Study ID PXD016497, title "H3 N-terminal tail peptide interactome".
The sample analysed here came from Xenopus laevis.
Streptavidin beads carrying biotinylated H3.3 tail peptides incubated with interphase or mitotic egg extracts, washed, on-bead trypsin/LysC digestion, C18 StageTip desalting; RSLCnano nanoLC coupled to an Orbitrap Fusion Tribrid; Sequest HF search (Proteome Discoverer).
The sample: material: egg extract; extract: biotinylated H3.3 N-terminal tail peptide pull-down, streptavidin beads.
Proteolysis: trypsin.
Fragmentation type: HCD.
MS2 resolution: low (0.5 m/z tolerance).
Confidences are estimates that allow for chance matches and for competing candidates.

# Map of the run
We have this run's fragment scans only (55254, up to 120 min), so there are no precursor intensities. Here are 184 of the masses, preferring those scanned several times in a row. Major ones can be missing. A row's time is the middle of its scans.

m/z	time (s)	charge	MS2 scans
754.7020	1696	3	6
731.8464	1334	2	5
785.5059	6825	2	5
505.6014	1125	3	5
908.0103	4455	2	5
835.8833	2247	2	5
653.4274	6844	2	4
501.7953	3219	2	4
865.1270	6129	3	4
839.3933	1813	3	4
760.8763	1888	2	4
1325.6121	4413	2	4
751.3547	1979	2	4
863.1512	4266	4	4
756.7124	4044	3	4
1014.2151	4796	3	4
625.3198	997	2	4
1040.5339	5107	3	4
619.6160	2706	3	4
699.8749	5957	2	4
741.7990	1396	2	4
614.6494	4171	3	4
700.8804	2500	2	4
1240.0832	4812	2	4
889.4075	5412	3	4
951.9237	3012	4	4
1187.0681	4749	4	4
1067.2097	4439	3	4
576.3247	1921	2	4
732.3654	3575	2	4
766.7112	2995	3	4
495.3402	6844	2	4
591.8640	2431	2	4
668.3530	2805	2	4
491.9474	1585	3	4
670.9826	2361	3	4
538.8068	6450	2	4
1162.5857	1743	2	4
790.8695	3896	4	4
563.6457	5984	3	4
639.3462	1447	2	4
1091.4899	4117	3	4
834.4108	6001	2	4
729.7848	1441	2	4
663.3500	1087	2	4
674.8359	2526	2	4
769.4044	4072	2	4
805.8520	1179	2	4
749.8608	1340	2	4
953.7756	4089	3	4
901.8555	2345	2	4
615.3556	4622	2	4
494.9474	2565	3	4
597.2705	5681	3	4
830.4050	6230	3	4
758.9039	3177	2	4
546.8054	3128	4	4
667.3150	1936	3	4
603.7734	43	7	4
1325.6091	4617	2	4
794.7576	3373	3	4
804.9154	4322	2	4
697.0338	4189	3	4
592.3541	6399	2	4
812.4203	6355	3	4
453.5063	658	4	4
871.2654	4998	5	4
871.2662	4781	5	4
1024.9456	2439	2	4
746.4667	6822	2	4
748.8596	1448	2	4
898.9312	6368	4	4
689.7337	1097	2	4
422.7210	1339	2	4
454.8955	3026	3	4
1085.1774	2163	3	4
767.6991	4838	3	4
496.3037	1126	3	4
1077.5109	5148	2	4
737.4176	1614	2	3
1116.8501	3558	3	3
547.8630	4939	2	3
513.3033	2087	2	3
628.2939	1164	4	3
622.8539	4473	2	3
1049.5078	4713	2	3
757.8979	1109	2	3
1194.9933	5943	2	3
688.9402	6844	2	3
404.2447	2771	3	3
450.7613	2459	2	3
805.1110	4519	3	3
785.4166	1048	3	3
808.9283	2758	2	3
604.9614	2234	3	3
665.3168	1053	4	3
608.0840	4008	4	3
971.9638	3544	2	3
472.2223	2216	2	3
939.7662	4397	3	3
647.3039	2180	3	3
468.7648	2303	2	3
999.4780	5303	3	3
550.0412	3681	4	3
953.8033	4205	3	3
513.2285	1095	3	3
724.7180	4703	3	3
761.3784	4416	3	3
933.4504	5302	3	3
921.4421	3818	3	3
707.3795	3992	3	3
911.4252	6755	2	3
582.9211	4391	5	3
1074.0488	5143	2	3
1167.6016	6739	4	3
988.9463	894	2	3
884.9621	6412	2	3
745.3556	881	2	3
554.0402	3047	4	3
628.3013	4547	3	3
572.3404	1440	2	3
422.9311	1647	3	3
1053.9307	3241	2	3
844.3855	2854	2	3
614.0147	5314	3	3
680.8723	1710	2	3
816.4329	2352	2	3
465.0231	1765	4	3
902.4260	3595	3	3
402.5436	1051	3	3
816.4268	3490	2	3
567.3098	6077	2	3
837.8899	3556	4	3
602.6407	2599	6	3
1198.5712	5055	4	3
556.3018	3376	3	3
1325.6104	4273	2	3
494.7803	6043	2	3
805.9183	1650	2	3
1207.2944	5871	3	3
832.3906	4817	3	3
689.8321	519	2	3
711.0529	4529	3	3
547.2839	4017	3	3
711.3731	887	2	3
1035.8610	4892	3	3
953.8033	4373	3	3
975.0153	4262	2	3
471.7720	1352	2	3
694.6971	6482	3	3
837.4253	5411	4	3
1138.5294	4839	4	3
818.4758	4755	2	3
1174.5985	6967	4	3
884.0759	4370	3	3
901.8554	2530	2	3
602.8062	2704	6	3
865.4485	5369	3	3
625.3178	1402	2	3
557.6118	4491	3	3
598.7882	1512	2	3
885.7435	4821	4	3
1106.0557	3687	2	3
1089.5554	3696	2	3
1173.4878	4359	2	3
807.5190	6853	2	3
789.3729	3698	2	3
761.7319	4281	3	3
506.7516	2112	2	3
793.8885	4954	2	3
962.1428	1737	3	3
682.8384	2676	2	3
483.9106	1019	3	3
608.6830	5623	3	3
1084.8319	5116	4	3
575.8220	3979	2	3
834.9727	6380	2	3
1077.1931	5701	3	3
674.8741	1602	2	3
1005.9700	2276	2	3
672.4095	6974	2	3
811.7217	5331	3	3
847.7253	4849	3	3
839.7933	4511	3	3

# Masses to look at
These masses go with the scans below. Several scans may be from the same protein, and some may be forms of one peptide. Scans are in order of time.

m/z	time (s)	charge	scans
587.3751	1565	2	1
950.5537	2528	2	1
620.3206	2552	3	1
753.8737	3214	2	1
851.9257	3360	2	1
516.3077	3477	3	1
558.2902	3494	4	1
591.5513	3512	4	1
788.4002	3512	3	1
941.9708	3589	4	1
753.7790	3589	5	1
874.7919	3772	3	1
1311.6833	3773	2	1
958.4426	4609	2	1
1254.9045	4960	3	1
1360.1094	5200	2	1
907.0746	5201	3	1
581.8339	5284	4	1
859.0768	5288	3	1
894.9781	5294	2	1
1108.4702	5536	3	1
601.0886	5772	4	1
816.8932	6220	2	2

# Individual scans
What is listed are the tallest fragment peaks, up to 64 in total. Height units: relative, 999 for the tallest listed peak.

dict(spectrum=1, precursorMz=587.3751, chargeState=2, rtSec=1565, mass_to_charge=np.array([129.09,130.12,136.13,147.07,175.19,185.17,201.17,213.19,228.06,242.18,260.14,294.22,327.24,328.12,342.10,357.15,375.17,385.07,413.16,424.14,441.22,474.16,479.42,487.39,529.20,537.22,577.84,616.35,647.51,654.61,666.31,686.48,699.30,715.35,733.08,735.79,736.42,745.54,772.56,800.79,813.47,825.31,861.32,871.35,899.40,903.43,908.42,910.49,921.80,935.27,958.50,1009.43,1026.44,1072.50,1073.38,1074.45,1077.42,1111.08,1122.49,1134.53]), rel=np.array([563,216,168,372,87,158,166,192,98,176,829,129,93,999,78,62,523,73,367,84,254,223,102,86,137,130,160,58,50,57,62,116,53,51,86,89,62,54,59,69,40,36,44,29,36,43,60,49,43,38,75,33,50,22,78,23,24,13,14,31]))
Possible peptides: no confident match

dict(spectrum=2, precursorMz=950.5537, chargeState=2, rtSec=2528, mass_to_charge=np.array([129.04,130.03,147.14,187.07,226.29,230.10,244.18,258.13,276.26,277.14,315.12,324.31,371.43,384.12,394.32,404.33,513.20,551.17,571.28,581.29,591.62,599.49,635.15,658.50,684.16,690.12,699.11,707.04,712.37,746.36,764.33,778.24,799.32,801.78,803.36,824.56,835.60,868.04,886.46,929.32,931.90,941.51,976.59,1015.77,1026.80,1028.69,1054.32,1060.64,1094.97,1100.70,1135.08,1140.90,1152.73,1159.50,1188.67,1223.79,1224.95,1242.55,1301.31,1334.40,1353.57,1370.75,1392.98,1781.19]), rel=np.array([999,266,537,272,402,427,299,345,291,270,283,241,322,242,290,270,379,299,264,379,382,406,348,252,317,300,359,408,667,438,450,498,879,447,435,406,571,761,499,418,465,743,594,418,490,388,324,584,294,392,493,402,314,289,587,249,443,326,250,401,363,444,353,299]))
Possible peptides: {"KEIEVLKEQIVTTEIK": "very strong"}
Annotation:
- 129.04: y1-H2O
- 941.51: p-H2O^2+
- 712.37: b6
- 1188.67: y10
- 1060.64: y9
- 147.14: y1
- 886.46: y15^2+
- 803.36: y7
- 230.10: a2
- 599.49: b5
- 581.29: b5-H2O
- 258.13: b2
- 371.43: b3
- 571.28: a5

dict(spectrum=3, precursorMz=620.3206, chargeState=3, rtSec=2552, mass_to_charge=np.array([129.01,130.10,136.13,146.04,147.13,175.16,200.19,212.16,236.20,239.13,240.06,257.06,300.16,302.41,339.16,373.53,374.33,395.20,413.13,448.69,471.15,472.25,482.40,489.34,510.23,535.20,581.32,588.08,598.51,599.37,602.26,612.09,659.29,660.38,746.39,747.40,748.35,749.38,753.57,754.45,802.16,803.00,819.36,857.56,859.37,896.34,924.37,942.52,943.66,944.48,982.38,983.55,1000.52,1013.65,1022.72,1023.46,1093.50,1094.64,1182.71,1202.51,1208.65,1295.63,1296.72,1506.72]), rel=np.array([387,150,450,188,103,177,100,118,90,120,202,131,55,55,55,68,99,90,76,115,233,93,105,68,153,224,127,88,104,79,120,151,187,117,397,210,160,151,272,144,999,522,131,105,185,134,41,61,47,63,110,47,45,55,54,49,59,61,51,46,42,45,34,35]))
Possible peptides: {"QQPPLSDAYLSGMPAKR": "very strong"}
Annotation:
- 802.16: y15^2+
- 136.13: immonium Y
- 746.39: y7
- 129.01: b2^2+
- 753.57: y14^2+
- 471.15: y4
- 535.20: y15^3+
- 747.40: y7 13C
- 240.06: b2-NH3
- 659.29: y6
- 859.37: y8
- 175.16: y1
- 257.06: b2
- 819.36: b8-H2O
- 602.26: y5
- 239.13: b2-H2O
- 982.38: b9-H2O
- 374.33: y3
- 472.25: y4 13C
- 236.20: y4^2+
- 1093.50: y10
- 983.55: b9-H2O 13C
- 1000.52: b9
- 1295.63: y12
- 1208.65: y11
- 1296.72: y12 13C

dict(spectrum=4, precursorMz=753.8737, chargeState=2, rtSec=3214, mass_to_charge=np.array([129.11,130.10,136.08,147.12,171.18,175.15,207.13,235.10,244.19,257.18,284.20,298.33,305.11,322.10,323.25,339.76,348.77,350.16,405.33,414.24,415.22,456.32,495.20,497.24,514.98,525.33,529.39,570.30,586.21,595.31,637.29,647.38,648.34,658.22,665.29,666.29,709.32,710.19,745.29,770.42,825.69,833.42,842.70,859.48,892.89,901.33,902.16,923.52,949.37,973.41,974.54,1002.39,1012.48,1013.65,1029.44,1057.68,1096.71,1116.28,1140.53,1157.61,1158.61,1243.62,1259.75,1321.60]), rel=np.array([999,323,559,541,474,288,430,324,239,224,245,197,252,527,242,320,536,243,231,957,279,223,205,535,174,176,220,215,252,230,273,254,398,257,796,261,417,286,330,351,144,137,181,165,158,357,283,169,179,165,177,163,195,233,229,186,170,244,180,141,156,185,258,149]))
Possible peptides: {"WYQQMLQDPAVK": "very strong"}
Annotation:
- 129.11: y1-H2O
- 414.24: y4
- 136.08: immonium Y
- 147.12: y1
- 322.10: a2
- 709.32: a5
- 901.33: y8
- 770.42: y7
- 745.29: p-H2O^2+
- 415.22: y4 13C
- 350.16: b2
- 1029.44: y9
- 529.39: y5
- 1012.48: y9-NH3
- 1243.62: b10-H2O
- 1140.53: y10-NH3
- 1157.61: y10
- 833.42: b6-NH3

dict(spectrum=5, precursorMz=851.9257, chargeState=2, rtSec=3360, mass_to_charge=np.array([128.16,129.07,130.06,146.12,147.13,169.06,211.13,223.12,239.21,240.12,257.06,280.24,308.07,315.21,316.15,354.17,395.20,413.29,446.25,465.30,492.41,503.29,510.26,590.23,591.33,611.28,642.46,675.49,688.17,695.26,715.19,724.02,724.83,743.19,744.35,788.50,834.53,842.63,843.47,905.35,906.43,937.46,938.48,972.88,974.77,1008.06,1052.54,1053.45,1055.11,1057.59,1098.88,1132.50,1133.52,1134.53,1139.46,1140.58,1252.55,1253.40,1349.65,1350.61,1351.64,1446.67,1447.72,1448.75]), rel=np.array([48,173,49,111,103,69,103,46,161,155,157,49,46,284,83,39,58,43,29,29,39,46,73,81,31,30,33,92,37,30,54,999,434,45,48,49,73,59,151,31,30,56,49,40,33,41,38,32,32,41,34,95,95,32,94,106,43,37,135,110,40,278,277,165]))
Against scan 3, this peptide measures about 156.10 Da lighter. The peaks in common include that scan's b2. Shifted by that mass: that scan's y4 to 315.21 (y3 here), y5 to 446.25 (y4 here), y6 to 503.29 (y5 here), y7 to 590.23 (y6 here), y10 to 937.46 (y9 here).
Possible peptides: {"QQPPLSDAYLSGMPAK": "very strong"}
Annotation:
- 724.02: y14^2+
- 315.21: y3
- 1446.67: y14
- 1447.72: y14 13C
- 129.07: y1-H2O
- 257.06: b2
- 1349.65: y13
- 1350.61: y13 13C
- 1139.46: y11
- 675.49: y13^2+
- 590.23: y6
- 937.46: y9
- 503.29: y5
- 1252.55: y12
- 354.17: b3
- 1052.54: y10
- 1253.40: y12 13C
- 591.33: y6 13C
- 446.25: y4

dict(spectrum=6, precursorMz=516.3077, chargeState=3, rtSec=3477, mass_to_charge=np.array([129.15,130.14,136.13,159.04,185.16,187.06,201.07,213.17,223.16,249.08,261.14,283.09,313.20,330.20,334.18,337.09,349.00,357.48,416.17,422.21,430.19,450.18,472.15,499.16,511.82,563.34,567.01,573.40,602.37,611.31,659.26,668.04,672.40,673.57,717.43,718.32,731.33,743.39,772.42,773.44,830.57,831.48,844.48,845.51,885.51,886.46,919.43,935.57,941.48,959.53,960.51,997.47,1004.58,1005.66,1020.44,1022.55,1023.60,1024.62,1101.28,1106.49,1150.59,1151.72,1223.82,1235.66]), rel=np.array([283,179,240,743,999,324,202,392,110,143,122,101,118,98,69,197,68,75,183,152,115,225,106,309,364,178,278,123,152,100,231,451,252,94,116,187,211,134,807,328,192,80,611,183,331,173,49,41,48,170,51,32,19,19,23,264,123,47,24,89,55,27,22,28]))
Possible peptides: {"LVLAQHILQDIQR": "very strong"}
Annotation:
- 185.16: a2
- 772.42: y6
- 668.04: y11^2+
- 213.17: b2
- 511.82: y8^2+
- 885.51: y7
- 773.44: y6 13C
- 1022.55: y8
- 659.26: y5
- 416.17: y3
- 886.46: y7 13C
- 602.37: y10-H2O^2+
- 1023.60: y8 13C
- 717.43: y12^2+
- 611.31: y10^2+
- 330.20: y5^2+
- 1150.59: y9
- 1151.72: y9 13C
- 1004.58: y8-H2O

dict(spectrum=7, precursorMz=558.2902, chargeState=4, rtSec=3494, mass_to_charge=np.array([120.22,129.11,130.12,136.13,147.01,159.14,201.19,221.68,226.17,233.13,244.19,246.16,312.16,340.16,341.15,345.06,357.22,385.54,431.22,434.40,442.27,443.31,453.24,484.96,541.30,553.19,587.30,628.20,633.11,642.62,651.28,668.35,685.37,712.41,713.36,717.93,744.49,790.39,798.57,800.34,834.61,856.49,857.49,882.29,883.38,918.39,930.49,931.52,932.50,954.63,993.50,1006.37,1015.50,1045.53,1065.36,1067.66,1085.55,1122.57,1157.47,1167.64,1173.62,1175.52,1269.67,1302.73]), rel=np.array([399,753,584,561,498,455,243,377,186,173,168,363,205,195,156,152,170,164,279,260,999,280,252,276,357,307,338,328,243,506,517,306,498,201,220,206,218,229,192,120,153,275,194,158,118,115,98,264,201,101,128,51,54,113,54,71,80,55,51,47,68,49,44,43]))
Possible peptides: {"TTHIDKWYQQMLQDPVVK": "very strong"}
Annotation:
- 442.27: y4
- 129.11: y1-H2O
- 136.13: immonium Y
- 651.28: b10^2+
- 147.01: y1
- 685.37: y6
- 159.14: immonium W
- 221.68: y4^2+
- 246.16: y2
- 587.30: b9^2+
- 668.35: y6-NH3 or a6
- 443.31: y4 13C
- 453.24: b4
- 312.16: a3
- 340.16: b3
- 798.57: y7
- 882.29: b7
- 1045.53: b8
- 1173.62: b9
- 1065.36: y17^2+
- 1167.64: y10-H2O

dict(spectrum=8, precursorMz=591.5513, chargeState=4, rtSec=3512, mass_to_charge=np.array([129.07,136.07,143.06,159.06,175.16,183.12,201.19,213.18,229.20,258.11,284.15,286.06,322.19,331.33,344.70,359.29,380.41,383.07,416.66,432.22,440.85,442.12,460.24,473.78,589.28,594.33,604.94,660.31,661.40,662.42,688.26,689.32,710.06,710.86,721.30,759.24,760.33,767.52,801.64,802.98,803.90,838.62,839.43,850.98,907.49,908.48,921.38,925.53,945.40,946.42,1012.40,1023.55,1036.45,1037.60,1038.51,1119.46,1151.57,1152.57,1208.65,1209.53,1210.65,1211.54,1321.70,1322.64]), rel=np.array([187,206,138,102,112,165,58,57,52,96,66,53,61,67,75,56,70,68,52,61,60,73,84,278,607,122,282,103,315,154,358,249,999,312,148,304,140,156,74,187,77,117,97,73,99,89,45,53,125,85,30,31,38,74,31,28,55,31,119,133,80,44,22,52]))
Possible peptides: {"RMATEVAADPLGDEWKGYVVR": "very strong"}
Annotation:
- 710.06: y12^2+
- 589.28: b5
- 688.26: b6
- 661.40: y11^2+
- 759.24: b7
- 604.94: y10^2+
- 136.07: immonium Y
- 129.07: a1
- 802.98: y14^2+
- 767.52: y13^2+
- 721.30: y6
- 760.33: b7 13C
- 945.40: b9
- 1208.65: y10
- 838.62: y15^2+
- 175.16: y1
- 660.31: a6
- 159.06: immonium W
- 907.49: y7
- 946.42: b9 13C
- 460.24: b4
- 344.70: b6^2+
- 442.12: b4-H2O
- 380.41: b7^2+
- 432.22: a4
- 359.29: b3
- 1151.57: y9
- 1152.57: y9 13C
- 1321.70: y11

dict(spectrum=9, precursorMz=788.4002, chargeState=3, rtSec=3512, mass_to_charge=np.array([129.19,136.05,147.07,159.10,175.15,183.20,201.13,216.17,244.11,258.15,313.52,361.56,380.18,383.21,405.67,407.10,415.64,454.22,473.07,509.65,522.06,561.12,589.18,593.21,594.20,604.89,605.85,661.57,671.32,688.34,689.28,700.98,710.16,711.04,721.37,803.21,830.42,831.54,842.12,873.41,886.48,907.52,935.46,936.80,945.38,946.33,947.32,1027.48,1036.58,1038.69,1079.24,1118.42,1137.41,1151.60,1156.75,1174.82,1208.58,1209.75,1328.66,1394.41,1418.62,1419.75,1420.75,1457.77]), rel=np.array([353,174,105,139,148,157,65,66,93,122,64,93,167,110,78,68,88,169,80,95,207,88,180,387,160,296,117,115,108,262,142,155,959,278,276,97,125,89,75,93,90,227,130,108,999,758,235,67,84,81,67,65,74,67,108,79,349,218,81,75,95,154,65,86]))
Same neutral mass as scan 8, at another charge and at about the same time. Shared peaks include that scan's y6, y7, y9, y10, y10^2+, y11^2+, y12^2+ and y14^2+.
Possible peptides: {"RMATEVAADPLGDEWKGYVVR": "very strong"}
Annotation:
- 945.38: b9
- 710.16: y12^2+
- 946.33: b9 13C
- 593.21: y5
- 129.19: a1
- 1208.58: y10
- 604.89: y10^2+
- 721.37: y6
- 688.34: b6
- 907.52: y7
- 1209.75: y10 13C
- 522.06: b10^2+
- 589.18: b5
- 136.05: immonium Y
- 454.22: y7^2+
- 380.18: b7^2+
- 594.20: y5 13C
- 700.98: y12-H2O^2+
- 175.15: y1
- 689.28: b6 13C
- 159.10: immonium W
- 830.42: b8
- 661.57: y11^2+
- 671.32: b6-NH3
- 803.21: y14^2+
- 1418.62: y12
- 415.64: b8^2+
- 1036.58: y8 or b19-H2O^2+
- 1038.69: y19^2+
- 473.07: b9^2+
- 1151.60: y9

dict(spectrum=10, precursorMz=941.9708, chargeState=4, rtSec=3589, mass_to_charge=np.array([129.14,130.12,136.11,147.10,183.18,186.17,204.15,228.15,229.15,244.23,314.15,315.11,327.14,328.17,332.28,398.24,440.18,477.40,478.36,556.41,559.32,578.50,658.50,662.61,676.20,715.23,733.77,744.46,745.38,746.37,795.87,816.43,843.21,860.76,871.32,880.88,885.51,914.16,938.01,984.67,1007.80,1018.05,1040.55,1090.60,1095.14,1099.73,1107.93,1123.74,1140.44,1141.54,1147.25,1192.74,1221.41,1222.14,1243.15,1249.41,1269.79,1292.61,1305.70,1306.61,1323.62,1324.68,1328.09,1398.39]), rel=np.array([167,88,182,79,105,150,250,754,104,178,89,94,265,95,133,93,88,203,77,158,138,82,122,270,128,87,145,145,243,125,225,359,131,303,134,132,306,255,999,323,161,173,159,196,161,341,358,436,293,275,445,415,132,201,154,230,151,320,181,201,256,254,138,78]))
Possible peptides: {"LNVASDDVKNVIIWGNHSSTQYPDASHASVNLQGK": "very strong"}
Annotation:
- 228.15: b2
- 1147.25: y32^3+
- 1192.74: y22^2+
- 816.43: y8
- 1107.93: b31^3+
- 1099.73: y21^2+
- 984.67: y27^3+
- 885.51: b24^3+
- 327.14: b3
- 1323.62: y13
- 1324.68: y13 13C
- 204.15: y2
- 745.38: y7
- 1249.41: y23^2+
- 477.40: y9^2+
- 1306.61: y13-NH3
- 1090.60: y21-H2O^2+
- 136.11: immonium Y
- 1305.70: y24^2+ or y13-H2O
- 129.14: y1-H2O
- 1007.80: b28^3+
- 1040.55: y10
- 556.41: y11^2+
- 186.17: y2-H2O
- 559.32: y5
- 1328.09: b24^2+
- 332.28: y3
- 746.37: y7 13C
- 658.50: y6
- 315.11: y3-NH3
- 398.24: b4
- 314.15: y3-H2O
- 715.23: b7
- 578.50: b11^2+
- 147.10: y1
- 1398.39: b26-NH3^2+

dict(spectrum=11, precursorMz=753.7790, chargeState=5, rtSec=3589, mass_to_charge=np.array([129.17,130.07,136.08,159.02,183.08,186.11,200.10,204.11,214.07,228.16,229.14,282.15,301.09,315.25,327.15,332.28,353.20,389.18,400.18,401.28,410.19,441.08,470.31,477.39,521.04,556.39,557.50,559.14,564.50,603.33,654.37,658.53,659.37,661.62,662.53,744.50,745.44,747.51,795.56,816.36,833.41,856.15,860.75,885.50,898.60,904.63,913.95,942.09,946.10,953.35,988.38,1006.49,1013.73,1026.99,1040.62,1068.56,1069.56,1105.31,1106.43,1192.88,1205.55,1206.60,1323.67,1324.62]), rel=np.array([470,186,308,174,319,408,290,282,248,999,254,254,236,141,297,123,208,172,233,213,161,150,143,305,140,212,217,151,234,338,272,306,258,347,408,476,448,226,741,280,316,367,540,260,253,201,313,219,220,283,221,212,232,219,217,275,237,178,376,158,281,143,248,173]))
Same neutral mass as scan 10, at another charge and at about the same time. Shared peaks include that scan's y6, y7, y8, y9^2+, y10, y11^2+, y13 and y22^2+.
Possible peptides: {"LNVASDDVKNVIIWGNHSSTQYPDASHASVNLQGK": "very strong"}
Annotation:
- 228.16: b2
- 795.56: y22^3+
- 129.17: y1-H2O
- 745.44: y7
- 662.53: y13^2+
- 186.11: y2-H2O
- 833.41: y23^3+
- 136.08: immonium Y
- 658.53: y6
- 477.39: y9^2+
- 327.15: b3
- 200.10: a2
- 953.35: y9
- 204.11: y2
- 816.36: y8
- 885.50: b24^3+
- 1323.67: y13
- 942.09: y26^3+
- 1040.62: y10
- 556.39: y11^2+
- 159.02: immonium W
- 1324.62: y13 13C
- 1192.88: y22^2+
- 521.04: y10^2+
- 332.28: y3

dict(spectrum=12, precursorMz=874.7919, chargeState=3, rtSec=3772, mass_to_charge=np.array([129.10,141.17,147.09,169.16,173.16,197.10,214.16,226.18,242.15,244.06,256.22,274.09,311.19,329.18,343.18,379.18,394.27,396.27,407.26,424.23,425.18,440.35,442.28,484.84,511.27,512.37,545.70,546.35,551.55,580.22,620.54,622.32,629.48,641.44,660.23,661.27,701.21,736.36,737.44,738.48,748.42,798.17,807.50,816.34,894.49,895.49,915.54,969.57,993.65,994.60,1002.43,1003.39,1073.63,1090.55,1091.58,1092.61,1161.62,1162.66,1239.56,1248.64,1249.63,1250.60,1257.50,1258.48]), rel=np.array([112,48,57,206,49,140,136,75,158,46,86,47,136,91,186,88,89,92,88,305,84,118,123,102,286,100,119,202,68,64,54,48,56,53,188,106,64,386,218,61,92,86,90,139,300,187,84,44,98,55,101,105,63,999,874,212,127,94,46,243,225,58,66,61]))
Possible peptides: {"QISIPTSTSADSSVSAPVSAPQPAPVK": "very strong"}
Annotation:
- 1090.55: y11
- 1091.58: y11 13C
- 736.36: y7
- 424.23: b4-H2O
- 894.49: y9
- 511.27: y5
- 1248.64: y13
- 1249.63: y13 13C
- 737.44: y7 13C
- 895.49: y9 13C
- 343.18: y3
- 242.15: b2
- 214.16: a2
- 1161.62: y12
- 442.28: b4
- 545.70: y11^2+
- 129.10: y1-H2O
- 512.37: y5 13C
- 993.65: y10
- 1162.66: y12 13C
- 396.27: y4-H2O
- 329.18: b3
- 807.50: y8
- 256.22: y5^2+
- 915.54: b9
- 1257.50: b13-H2O
- 147.09: y1
- 629.48: b13-H2O^2+
- 994.60: y10 13C
- 969.57: b10-NH3

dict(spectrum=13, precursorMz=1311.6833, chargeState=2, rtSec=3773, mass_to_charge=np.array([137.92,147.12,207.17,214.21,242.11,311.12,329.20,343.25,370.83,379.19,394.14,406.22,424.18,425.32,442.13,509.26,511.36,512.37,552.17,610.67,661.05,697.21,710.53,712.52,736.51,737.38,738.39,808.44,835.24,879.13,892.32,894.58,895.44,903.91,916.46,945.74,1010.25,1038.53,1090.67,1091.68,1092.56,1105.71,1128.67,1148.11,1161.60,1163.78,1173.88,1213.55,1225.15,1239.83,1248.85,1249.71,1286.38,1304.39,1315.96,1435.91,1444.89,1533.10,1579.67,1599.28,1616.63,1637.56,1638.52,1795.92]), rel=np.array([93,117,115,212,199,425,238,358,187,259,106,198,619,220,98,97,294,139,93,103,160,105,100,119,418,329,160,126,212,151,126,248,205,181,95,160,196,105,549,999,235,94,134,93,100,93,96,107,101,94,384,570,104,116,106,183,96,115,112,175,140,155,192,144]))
The same neutral mass as scan 12, at another charge and at about the same time. Shared peaks include that scan's y1, y3, y5, y7, y9, y11, y12 and y13.
Possible peptides: {"QISIPTSTSADSSVSAPVSAPQPAPVK": "strong"}
Annotation:
- 424.18: b4-H2O
- 1090.67: y11
- 311.12: b3-H2O
- 736.51: y7
- 1248.85: y13
- 343.25: y3
- 511.36: y5
- 894.58: y9
- 329.20: b3
- 214.21: a2
- 242.11: b2
- 147.12: y1
- 1161.60: y12
- 710.53: b7-NH3

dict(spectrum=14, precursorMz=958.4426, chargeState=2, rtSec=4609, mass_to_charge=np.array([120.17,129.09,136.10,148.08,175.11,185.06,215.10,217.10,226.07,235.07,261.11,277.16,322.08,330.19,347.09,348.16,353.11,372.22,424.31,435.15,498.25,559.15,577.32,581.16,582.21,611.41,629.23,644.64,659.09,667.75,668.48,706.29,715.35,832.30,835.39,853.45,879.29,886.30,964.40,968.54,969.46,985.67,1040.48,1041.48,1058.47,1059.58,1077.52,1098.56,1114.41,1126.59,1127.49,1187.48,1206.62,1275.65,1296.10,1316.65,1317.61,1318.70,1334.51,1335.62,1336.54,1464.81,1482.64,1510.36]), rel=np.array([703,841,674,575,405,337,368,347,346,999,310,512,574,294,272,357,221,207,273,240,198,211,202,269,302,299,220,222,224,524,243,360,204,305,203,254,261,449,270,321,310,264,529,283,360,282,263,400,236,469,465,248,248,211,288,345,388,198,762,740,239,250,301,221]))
Possible peptides: {"ELQEEKETAFEFLSSE": "very strong"}
Annotation:
- 235.07: y2
- 1334.51: b11
- 1335.62: b11 13C
- 120.17: immonium F
- 148.08: y1
- 322.08: y3
- 1040.48: b9-H2O
- 667.75: b11^2+
- 886.30: b7
- 215.10: a2
- 1058.47: b9
- 582.21: y5
- 1059.58: b9 13C
- 1187.48: b10-H2O
- 435.15: y4
- 353.11: b3-H2O
- 629.23: b5

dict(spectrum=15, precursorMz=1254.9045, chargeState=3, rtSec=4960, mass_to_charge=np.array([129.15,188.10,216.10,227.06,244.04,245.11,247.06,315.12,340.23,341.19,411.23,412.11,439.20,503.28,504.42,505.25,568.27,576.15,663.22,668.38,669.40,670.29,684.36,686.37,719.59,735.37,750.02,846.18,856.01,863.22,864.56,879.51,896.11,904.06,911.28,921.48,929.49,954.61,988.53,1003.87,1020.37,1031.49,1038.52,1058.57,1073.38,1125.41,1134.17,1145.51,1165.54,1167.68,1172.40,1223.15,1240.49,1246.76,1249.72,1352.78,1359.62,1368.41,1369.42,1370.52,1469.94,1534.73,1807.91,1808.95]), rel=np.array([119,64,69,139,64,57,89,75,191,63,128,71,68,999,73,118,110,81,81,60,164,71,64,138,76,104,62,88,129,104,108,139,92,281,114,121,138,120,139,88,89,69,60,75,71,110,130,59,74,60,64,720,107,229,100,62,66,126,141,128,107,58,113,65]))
Possible peptides: {"QSVDGKAPLASGEEEDDEVPELVENFDEASKNESV": "strong"}
Annotation:
- 904.06: y16^2+
- 1369.42: b14
- 929.49: b18^2+
- 686.37: b7
- 1370.52: b14 13C
- 1368.41: y12
- 1125.41: y10
- 864.56: b17^2+
- 1240.49: b13
- 863.22: y8
- 846.18: y8-NH3
- 576.15: y5
- 663.22: y6
- 315.12: b3
- 216.10: b2
- 244.04: b5^2+
- 188.10: a2
- 750.02: b15^2+
- 668.38: b7-H2O

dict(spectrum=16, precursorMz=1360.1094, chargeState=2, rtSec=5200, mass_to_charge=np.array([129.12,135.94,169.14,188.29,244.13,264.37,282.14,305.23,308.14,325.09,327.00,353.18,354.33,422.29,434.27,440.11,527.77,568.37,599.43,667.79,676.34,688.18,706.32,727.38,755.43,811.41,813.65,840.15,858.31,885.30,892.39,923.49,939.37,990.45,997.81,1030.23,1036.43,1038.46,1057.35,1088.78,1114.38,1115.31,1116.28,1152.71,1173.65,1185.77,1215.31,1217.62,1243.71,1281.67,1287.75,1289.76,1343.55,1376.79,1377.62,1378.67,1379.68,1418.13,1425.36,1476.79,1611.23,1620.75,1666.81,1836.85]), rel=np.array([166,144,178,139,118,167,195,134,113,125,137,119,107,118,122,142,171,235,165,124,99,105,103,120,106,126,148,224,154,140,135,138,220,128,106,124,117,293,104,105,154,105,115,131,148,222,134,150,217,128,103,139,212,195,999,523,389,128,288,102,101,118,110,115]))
Possible peptides: {"APLASGEEEDDEVPELVENFDEASK": "very strong"}
Annotation:
- 1377.62: y12
- 1378.67: y12 13C
- 1038.46: y9
- 939.37: y8
- 282.14: b3
- 169.14: b2
- 129.12: y1-H2O
- 1114.38: b11
- 440.11: b5
- 305.23: y3
- 434.27: y4
- 727.38: a8
- 353.18: b4
- 422.29: b5-H2O
- 755.43: b8
- 1115.31: b11 13C
- 1476.79: y13

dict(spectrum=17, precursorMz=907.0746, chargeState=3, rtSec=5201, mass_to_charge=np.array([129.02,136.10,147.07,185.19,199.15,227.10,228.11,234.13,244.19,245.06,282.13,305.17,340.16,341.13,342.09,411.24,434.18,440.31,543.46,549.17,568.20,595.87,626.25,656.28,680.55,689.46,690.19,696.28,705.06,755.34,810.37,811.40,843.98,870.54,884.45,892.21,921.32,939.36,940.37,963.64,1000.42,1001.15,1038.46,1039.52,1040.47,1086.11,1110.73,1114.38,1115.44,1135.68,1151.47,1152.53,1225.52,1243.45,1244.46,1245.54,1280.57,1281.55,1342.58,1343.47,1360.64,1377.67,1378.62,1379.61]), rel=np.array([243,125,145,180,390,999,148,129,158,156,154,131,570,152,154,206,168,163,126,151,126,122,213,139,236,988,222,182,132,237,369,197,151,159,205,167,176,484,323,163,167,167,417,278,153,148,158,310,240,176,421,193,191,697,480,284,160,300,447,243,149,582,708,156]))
The same neutral mass as scan 16, in a different charge state and at about the same time. Shared peaks include scan 16's b5, b8, b11, y3, y4, y8, y9 and y12.
Possible peptides: {"APLASGEEEDDEVPELVENFDEASK": "very strong"}
Annotation:
- 689.46: y12^2+
- 1243.45: b12 or b23^2+
- 1377.67: y12
- 939.36: y8
- 1342.58: b13
- 1151.47: y10
- 1038.46: y9
- 810.37: y7
- 940.37: y8 13C
- 1114.38: b11
- 1039.52: y9 13C
- 129.02: y1-H2O
- 1343.47: b13 13C
- 1115.44: b11 13C
- 755.34: b8
- 626.25: b7
- 884.45: b9
- 811.40: y7 13C
- 1152.53: y10 13C
- 696.28: y6
- 921.32: y8-H2O
- 434.18: y4
- 440.31: b5
- 1280.57: y11
- 282.13: b3
- 549.17: y5
- 1360.64: y12-NH3
- 1086.11: b20^2+
- 147.07: y1
- 305.17: y3
- 234.13: y2

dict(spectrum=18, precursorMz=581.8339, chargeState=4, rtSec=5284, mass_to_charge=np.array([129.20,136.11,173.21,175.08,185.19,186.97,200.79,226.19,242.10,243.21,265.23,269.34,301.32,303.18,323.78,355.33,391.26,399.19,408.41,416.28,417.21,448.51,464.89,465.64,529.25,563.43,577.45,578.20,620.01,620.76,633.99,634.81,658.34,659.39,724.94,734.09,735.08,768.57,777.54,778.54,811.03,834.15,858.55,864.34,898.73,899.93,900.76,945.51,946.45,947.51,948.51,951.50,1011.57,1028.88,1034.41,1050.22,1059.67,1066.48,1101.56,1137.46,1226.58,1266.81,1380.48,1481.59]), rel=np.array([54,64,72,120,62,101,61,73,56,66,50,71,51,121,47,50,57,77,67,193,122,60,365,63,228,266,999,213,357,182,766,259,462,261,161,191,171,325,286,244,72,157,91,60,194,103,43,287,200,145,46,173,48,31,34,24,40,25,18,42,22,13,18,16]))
Possible peptides: {"REERPLFPQILSSIELLQR": "very strong"}
Annotation:
- 633.99: b10^2+
- 658.34: y5
- 464.89: b7^2+
- 768.57: b13-H2O^2+
- 945.51: y8
- 777.54: b13^2+
- 659.39: y5 13C
- 529.25: y4
- 946.45: y8 13C
- 898.73: b15^2+
- 416.28: y3
- 734.09: b12^2+
- 724.94: b12-H2O^2+
- 834.15: b14^2+
- 303.18: y2
- 175.08: y1
- 858.55: y7
- 399.19: y3-NH3
- 391.26: b6^2+
- 129.20: a1
- 265.23: y4^2+
- 1266.81: b10

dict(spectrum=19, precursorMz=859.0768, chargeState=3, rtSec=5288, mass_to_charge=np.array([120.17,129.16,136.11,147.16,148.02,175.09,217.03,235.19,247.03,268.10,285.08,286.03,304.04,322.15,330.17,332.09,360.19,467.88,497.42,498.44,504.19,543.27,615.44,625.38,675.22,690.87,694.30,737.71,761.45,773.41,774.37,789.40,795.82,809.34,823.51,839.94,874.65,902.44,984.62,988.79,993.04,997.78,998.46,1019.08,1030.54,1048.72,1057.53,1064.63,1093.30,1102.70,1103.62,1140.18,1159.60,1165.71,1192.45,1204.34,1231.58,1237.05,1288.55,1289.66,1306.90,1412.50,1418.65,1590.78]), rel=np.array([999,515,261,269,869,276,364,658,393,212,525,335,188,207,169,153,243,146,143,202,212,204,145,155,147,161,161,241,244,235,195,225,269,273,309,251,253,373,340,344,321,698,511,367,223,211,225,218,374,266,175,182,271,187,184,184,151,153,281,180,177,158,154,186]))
Relative to scan 14, this peptide measures about 659.34 Da heavier. Recurring here: that scan's y1, y2 and y3. Moved by the same mass, divided by the ion's charge: that scan's b5 to 1288.55 (b11 here), b11^2+ to 997.78 (b17^2+ here).
Possible peptides: {"MDITAKELQEEKETAFEFLSSE": "very strong"}
Annotation:
- 120.17: immonium F
- 148.02: y1
- 997.78: b17^2+
- 235.19: y2
- 247.03: b2
- 902.44: b8
- 217.03: y2-H2O
- 1288.55: b11
- 1159.60: b10 or y10
- 360.19: b3
- 773.41: y13^2+ or b13^2+
- 789.40: b7
- 1030.54: b9 or y9
- 504.19: a5
- 322.15: y3
- 304.04: y3-H2O
- 1289.66: b11 13C
- 332.09: a3

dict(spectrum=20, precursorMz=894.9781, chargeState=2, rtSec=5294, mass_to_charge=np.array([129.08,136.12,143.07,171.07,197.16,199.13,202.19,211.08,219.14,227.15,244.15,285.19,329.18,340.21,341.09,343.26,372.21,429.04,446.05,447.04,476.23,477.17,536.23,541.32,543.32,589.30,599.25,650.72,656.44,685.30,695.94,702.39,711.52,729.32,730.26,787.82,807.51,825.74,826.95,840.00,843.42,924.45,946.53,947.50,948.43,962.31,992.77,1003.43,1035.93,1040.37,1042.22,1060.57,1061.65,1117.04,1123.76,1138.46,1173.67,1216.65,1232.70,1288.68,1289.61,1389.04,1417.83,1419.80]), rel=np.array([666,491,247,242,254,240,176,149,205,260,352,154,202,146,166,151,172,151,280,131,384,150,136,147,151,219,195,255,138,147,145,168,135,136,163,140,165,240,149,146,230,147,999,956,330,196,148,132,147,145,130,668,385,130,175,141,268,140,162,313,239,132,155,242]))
Possible peptides: {"AVNSEDLNPFLISTLR": "very strong"}
Annotation:
- 946.53: y8
- 1060.57: y9
- 1061.65: y9 13C
- 476.23: y4
- 1288.68: y11
- 1173.67: y10
- 143.07: a2
- 171.07: b2
- 1289.61: y11 13C
- 843.42: b8
- 589.30: y5
- 599.25: b6-NH3
- 372.21: b4 or y3-NH3
- 702.39: y6
- 1417.83: y12
- 285.19: b3
- 477.17: y4 13C
- 729.32: b7

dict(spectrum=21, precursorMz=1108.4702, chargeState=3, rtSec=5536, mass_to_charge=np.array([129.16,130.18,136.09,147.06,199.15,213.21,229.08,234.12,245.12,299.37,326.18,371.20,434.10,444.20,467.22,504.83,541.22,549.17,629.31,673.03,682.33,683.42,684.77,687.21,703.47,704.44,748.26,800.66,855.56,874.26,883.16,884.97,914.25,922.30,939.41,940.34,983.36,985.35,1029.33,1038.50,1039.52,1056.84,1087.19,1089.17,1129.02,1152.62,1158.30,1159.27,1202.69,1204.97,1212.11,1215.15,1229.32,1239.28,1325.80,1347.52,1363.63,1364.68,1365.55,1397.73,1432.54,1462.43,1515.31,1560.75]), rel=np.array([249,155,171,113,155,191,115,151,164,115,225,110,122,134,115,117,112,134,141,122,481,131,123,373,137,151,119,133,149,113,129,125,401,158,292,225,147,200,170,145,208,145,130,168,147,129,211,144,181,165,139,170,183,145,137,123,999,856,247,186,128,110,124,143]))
Possible peptides: {"QSMDGNAPLASGEDEDDEVPDLVENFDEASK": "strong"}
Annotation:
- 1363.63: y12
- 1364.68: y12 13C
- 682.33: y12^2+
- 914.25: b9
- 687.21: b7-NH3 or b14^2+
- 939.41: y8
- 129.16: y1-H2O
- 985.35: b10
- 1029.33: b20^2+
- 922.30: y8-NH3 or b18-H2O^2+
- 234.12: y2
- 1038.50: y9
- 444.20: b4-H2O
- 549.17: y5
- 1087.19: b21^2+
- 434.10: y4
- 147.06: y1
- 1462.43: y13

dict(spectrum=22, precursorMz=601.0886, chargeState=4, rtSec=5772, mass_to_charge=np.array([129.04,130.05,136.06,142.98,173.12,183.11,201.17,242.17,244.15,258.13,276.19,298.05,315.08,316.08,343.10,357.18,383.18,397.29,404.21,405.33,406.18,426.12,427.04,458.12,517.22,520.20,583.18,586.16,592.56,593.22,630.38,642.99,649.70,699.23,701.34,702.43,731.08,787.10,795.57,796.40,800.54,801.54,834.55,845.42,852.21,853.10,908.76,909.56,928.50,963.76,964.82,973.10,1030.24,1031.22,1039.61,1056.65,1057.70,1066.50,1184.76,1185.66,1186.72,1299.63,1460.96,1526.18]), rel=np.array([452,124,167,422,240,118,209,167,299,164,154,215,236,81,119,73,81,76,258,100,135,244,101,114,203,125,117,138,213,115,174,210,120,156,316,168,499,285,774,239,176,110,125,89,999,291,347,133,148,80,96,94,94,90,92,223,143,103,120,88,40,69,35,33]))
Possible peptides: {"AAEADQIIEYLKQQVALLKEK": "very strong"}
Annotation:
- 852.21: y14^2+
- 795.57: y13^2+
- 731.08: y12^2+
- 129.04: y1-H2O
- 142.98: b2
- 908.76: y15^2+
- 701.34: y6
- 244.15: a3
- 404.21: y3
- 315.08: a4
- 1056.65: y9
- 517.22: y4
- 800.54: y7
- 630.38: y5
- 702.43: y6 13C
- 136.06: immonium Y
- 258.13: y2-H2O
- 699.23: b7
- 276.19: y2
- 928.50: y8
- 1057.70: y9 13C
- 586.16: b6
- 1184.76: y10
- 649.70: y11^2+
- 343.10: b4
- 593.22: y10^2+
- 458.12: b5
- 405.33: y3 13C
- 1030.24: y17^2+
- 1039.61: y9-NH3
- 1185.66: y10 13C
- 963.76: y16-H2O^2+
- 1460.96: y12

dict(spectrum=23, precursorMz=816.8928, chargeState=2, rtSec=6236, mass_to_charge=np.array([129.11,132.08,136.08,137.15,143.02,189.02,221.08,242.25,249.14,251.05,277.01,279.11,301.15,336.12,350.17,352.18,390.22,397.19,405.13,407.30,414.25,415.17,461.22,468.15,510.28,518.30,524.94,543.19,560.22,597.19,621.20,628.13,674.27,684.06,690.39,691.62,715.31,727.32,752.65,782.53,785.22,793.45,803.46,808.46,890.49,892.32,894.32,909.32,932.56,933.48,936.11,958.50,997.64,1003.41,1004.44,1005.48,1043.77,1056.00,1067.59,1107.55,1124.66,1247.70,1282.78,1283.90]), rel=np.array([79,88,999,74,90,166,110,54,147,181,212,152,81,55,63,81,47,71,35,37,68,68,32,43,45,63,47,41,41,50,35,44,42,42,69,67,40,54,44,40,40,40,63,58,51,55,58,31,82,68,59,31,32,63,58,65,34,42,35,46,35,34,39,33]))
Possible peptides: {"LYIQGDLEAYDYGL": "very strong"}
Annotation:
- 136.08: immonium Y
- 277.01: b2
- 189.02: y2
- 249.14: a2
- 132.08: y1
- 932.56: b8
- 352.18: y3
- 690.39: b6
- 1003.41: b9
- 803.46: b7
- 518.30: b4
- 390.22: b3

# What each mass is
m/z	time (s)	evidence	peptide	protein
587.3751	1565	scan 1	unlabelled	-
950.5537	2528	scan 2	KEIEVLKEQIVTTEIK	aimp1.S
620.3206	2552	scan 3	QQPPLSDAYLSGMPAKR	Bag6-a (or a close relative)
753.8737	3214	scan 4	WYQQMLQDPAVK	Glutathione S-transferase omega (Q6NRQ9)
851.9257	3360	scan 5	QQPPLSDAYLSGMPAK	Bag6-a (or a close relative)
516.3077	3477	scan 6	LVLAQHILQDIQR	Bag6-a
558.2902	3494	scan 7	TTHIDKWYQQMLQDPVVK	a variant or close relative of Glutathione S-transferase omega (Q6NRQ9)
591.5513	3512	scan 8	RMATEVAADPLGDEWKGYVVR	rps6
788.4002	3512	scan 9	RMATEVAADPLGDEWKGYVVR	rps6
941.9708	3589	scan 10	LNVASDDVKNVIIWGNHSSTQYPDASHASVNLQGK	mdh1.L
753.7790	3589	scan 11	LNVASDDVKNVIIWGNHSSTQYPDASHASVNLQGK	mdh1.L
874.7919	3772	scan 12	QISIPTSTSADSSVSAPVSAPQPAPVK	aimp1.S
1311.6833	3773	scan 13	QISIPTSTSADSSVSAPVSAPQPAPVK	aimp1.S
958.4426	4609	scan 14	ELQEEKETAFEFLSSE	mdh1.L
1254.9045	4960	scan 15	QSVDGKAPLASGEEEDDEVPELVENFDEASKNESV	Transcription factor BTF3 (A0A974E2H6)
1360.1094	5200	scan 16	APLASGEEEDDEVPELVENFDEASK	Transcription factor BTF3 (A0A974E2H6)
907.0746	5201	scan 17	APLASGEEEDDEVPELVENFDEASK	Transcription factor BTF3 (A0A974E2H6)
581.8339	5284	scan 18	REERPLFPQILSSIELLQR	araf.L
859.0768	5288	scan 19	MDITAKELQEEKETAFEFLSSE	mdh1.L
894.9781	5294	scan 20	AVNSEDLNPFLISTLR	araf.L
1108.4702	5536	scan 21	QSMDGNAPLASGEDEDDEVPDLVENFDEASK	a variant or close relative of Transcription factor BTF3 (A0A974E2H6)
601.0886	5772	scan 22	AAEADQIIEYLKQQVALLKEK	aimp1.S
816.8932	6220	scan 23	LYIQGDLEAYDYGL	Glutathione S-transferase omega (Q6NRQ9)

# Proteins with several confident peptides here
- Scans 2, 12, 13 and 22: 3 peptides of Aminoacyl tRNA synthetase complex-interacting multifunctional protein 1 S homeolog isoform X1 (aimp1.S, A0A8J0TR51). These scans cover residues 51-71, 93-108 and 113-139 of its 340 residues.
- Scans 3, 5 and 6: 3 peptides of Large proline-rich protein bag6-A (Bag6-a, Q9YHD3). These scans cover residues 170-182 and 1037-1053 of its 1135 residues. 2 of the peptides could also come from a close relative.
- Scans 4, 7 and 23: 3 peptides of Glutathione S-transferase omega (MGC82327, Q6NRQ9) or of its close relatives.
- Scans 10, 11, 14 and 19: 3 peptides of Malate dehydrogenase (mdh1.L, A0A8J0QHL7). These scans cover residues 171-205 and 313-334 of its 353 residues.
- Scans 15, 16, 17 and 21: 3 peptides of Transcription factor BTF3 (XELAEV_18008152mg, A0A974E2H6) or of its close relatives.
- Scans 18 and 20: 2 peptides of non-specific serine/threonine protein kinase (araf.L, Q6PA51). These scans cover residues 589-607 and 624-639 of its 643 residues.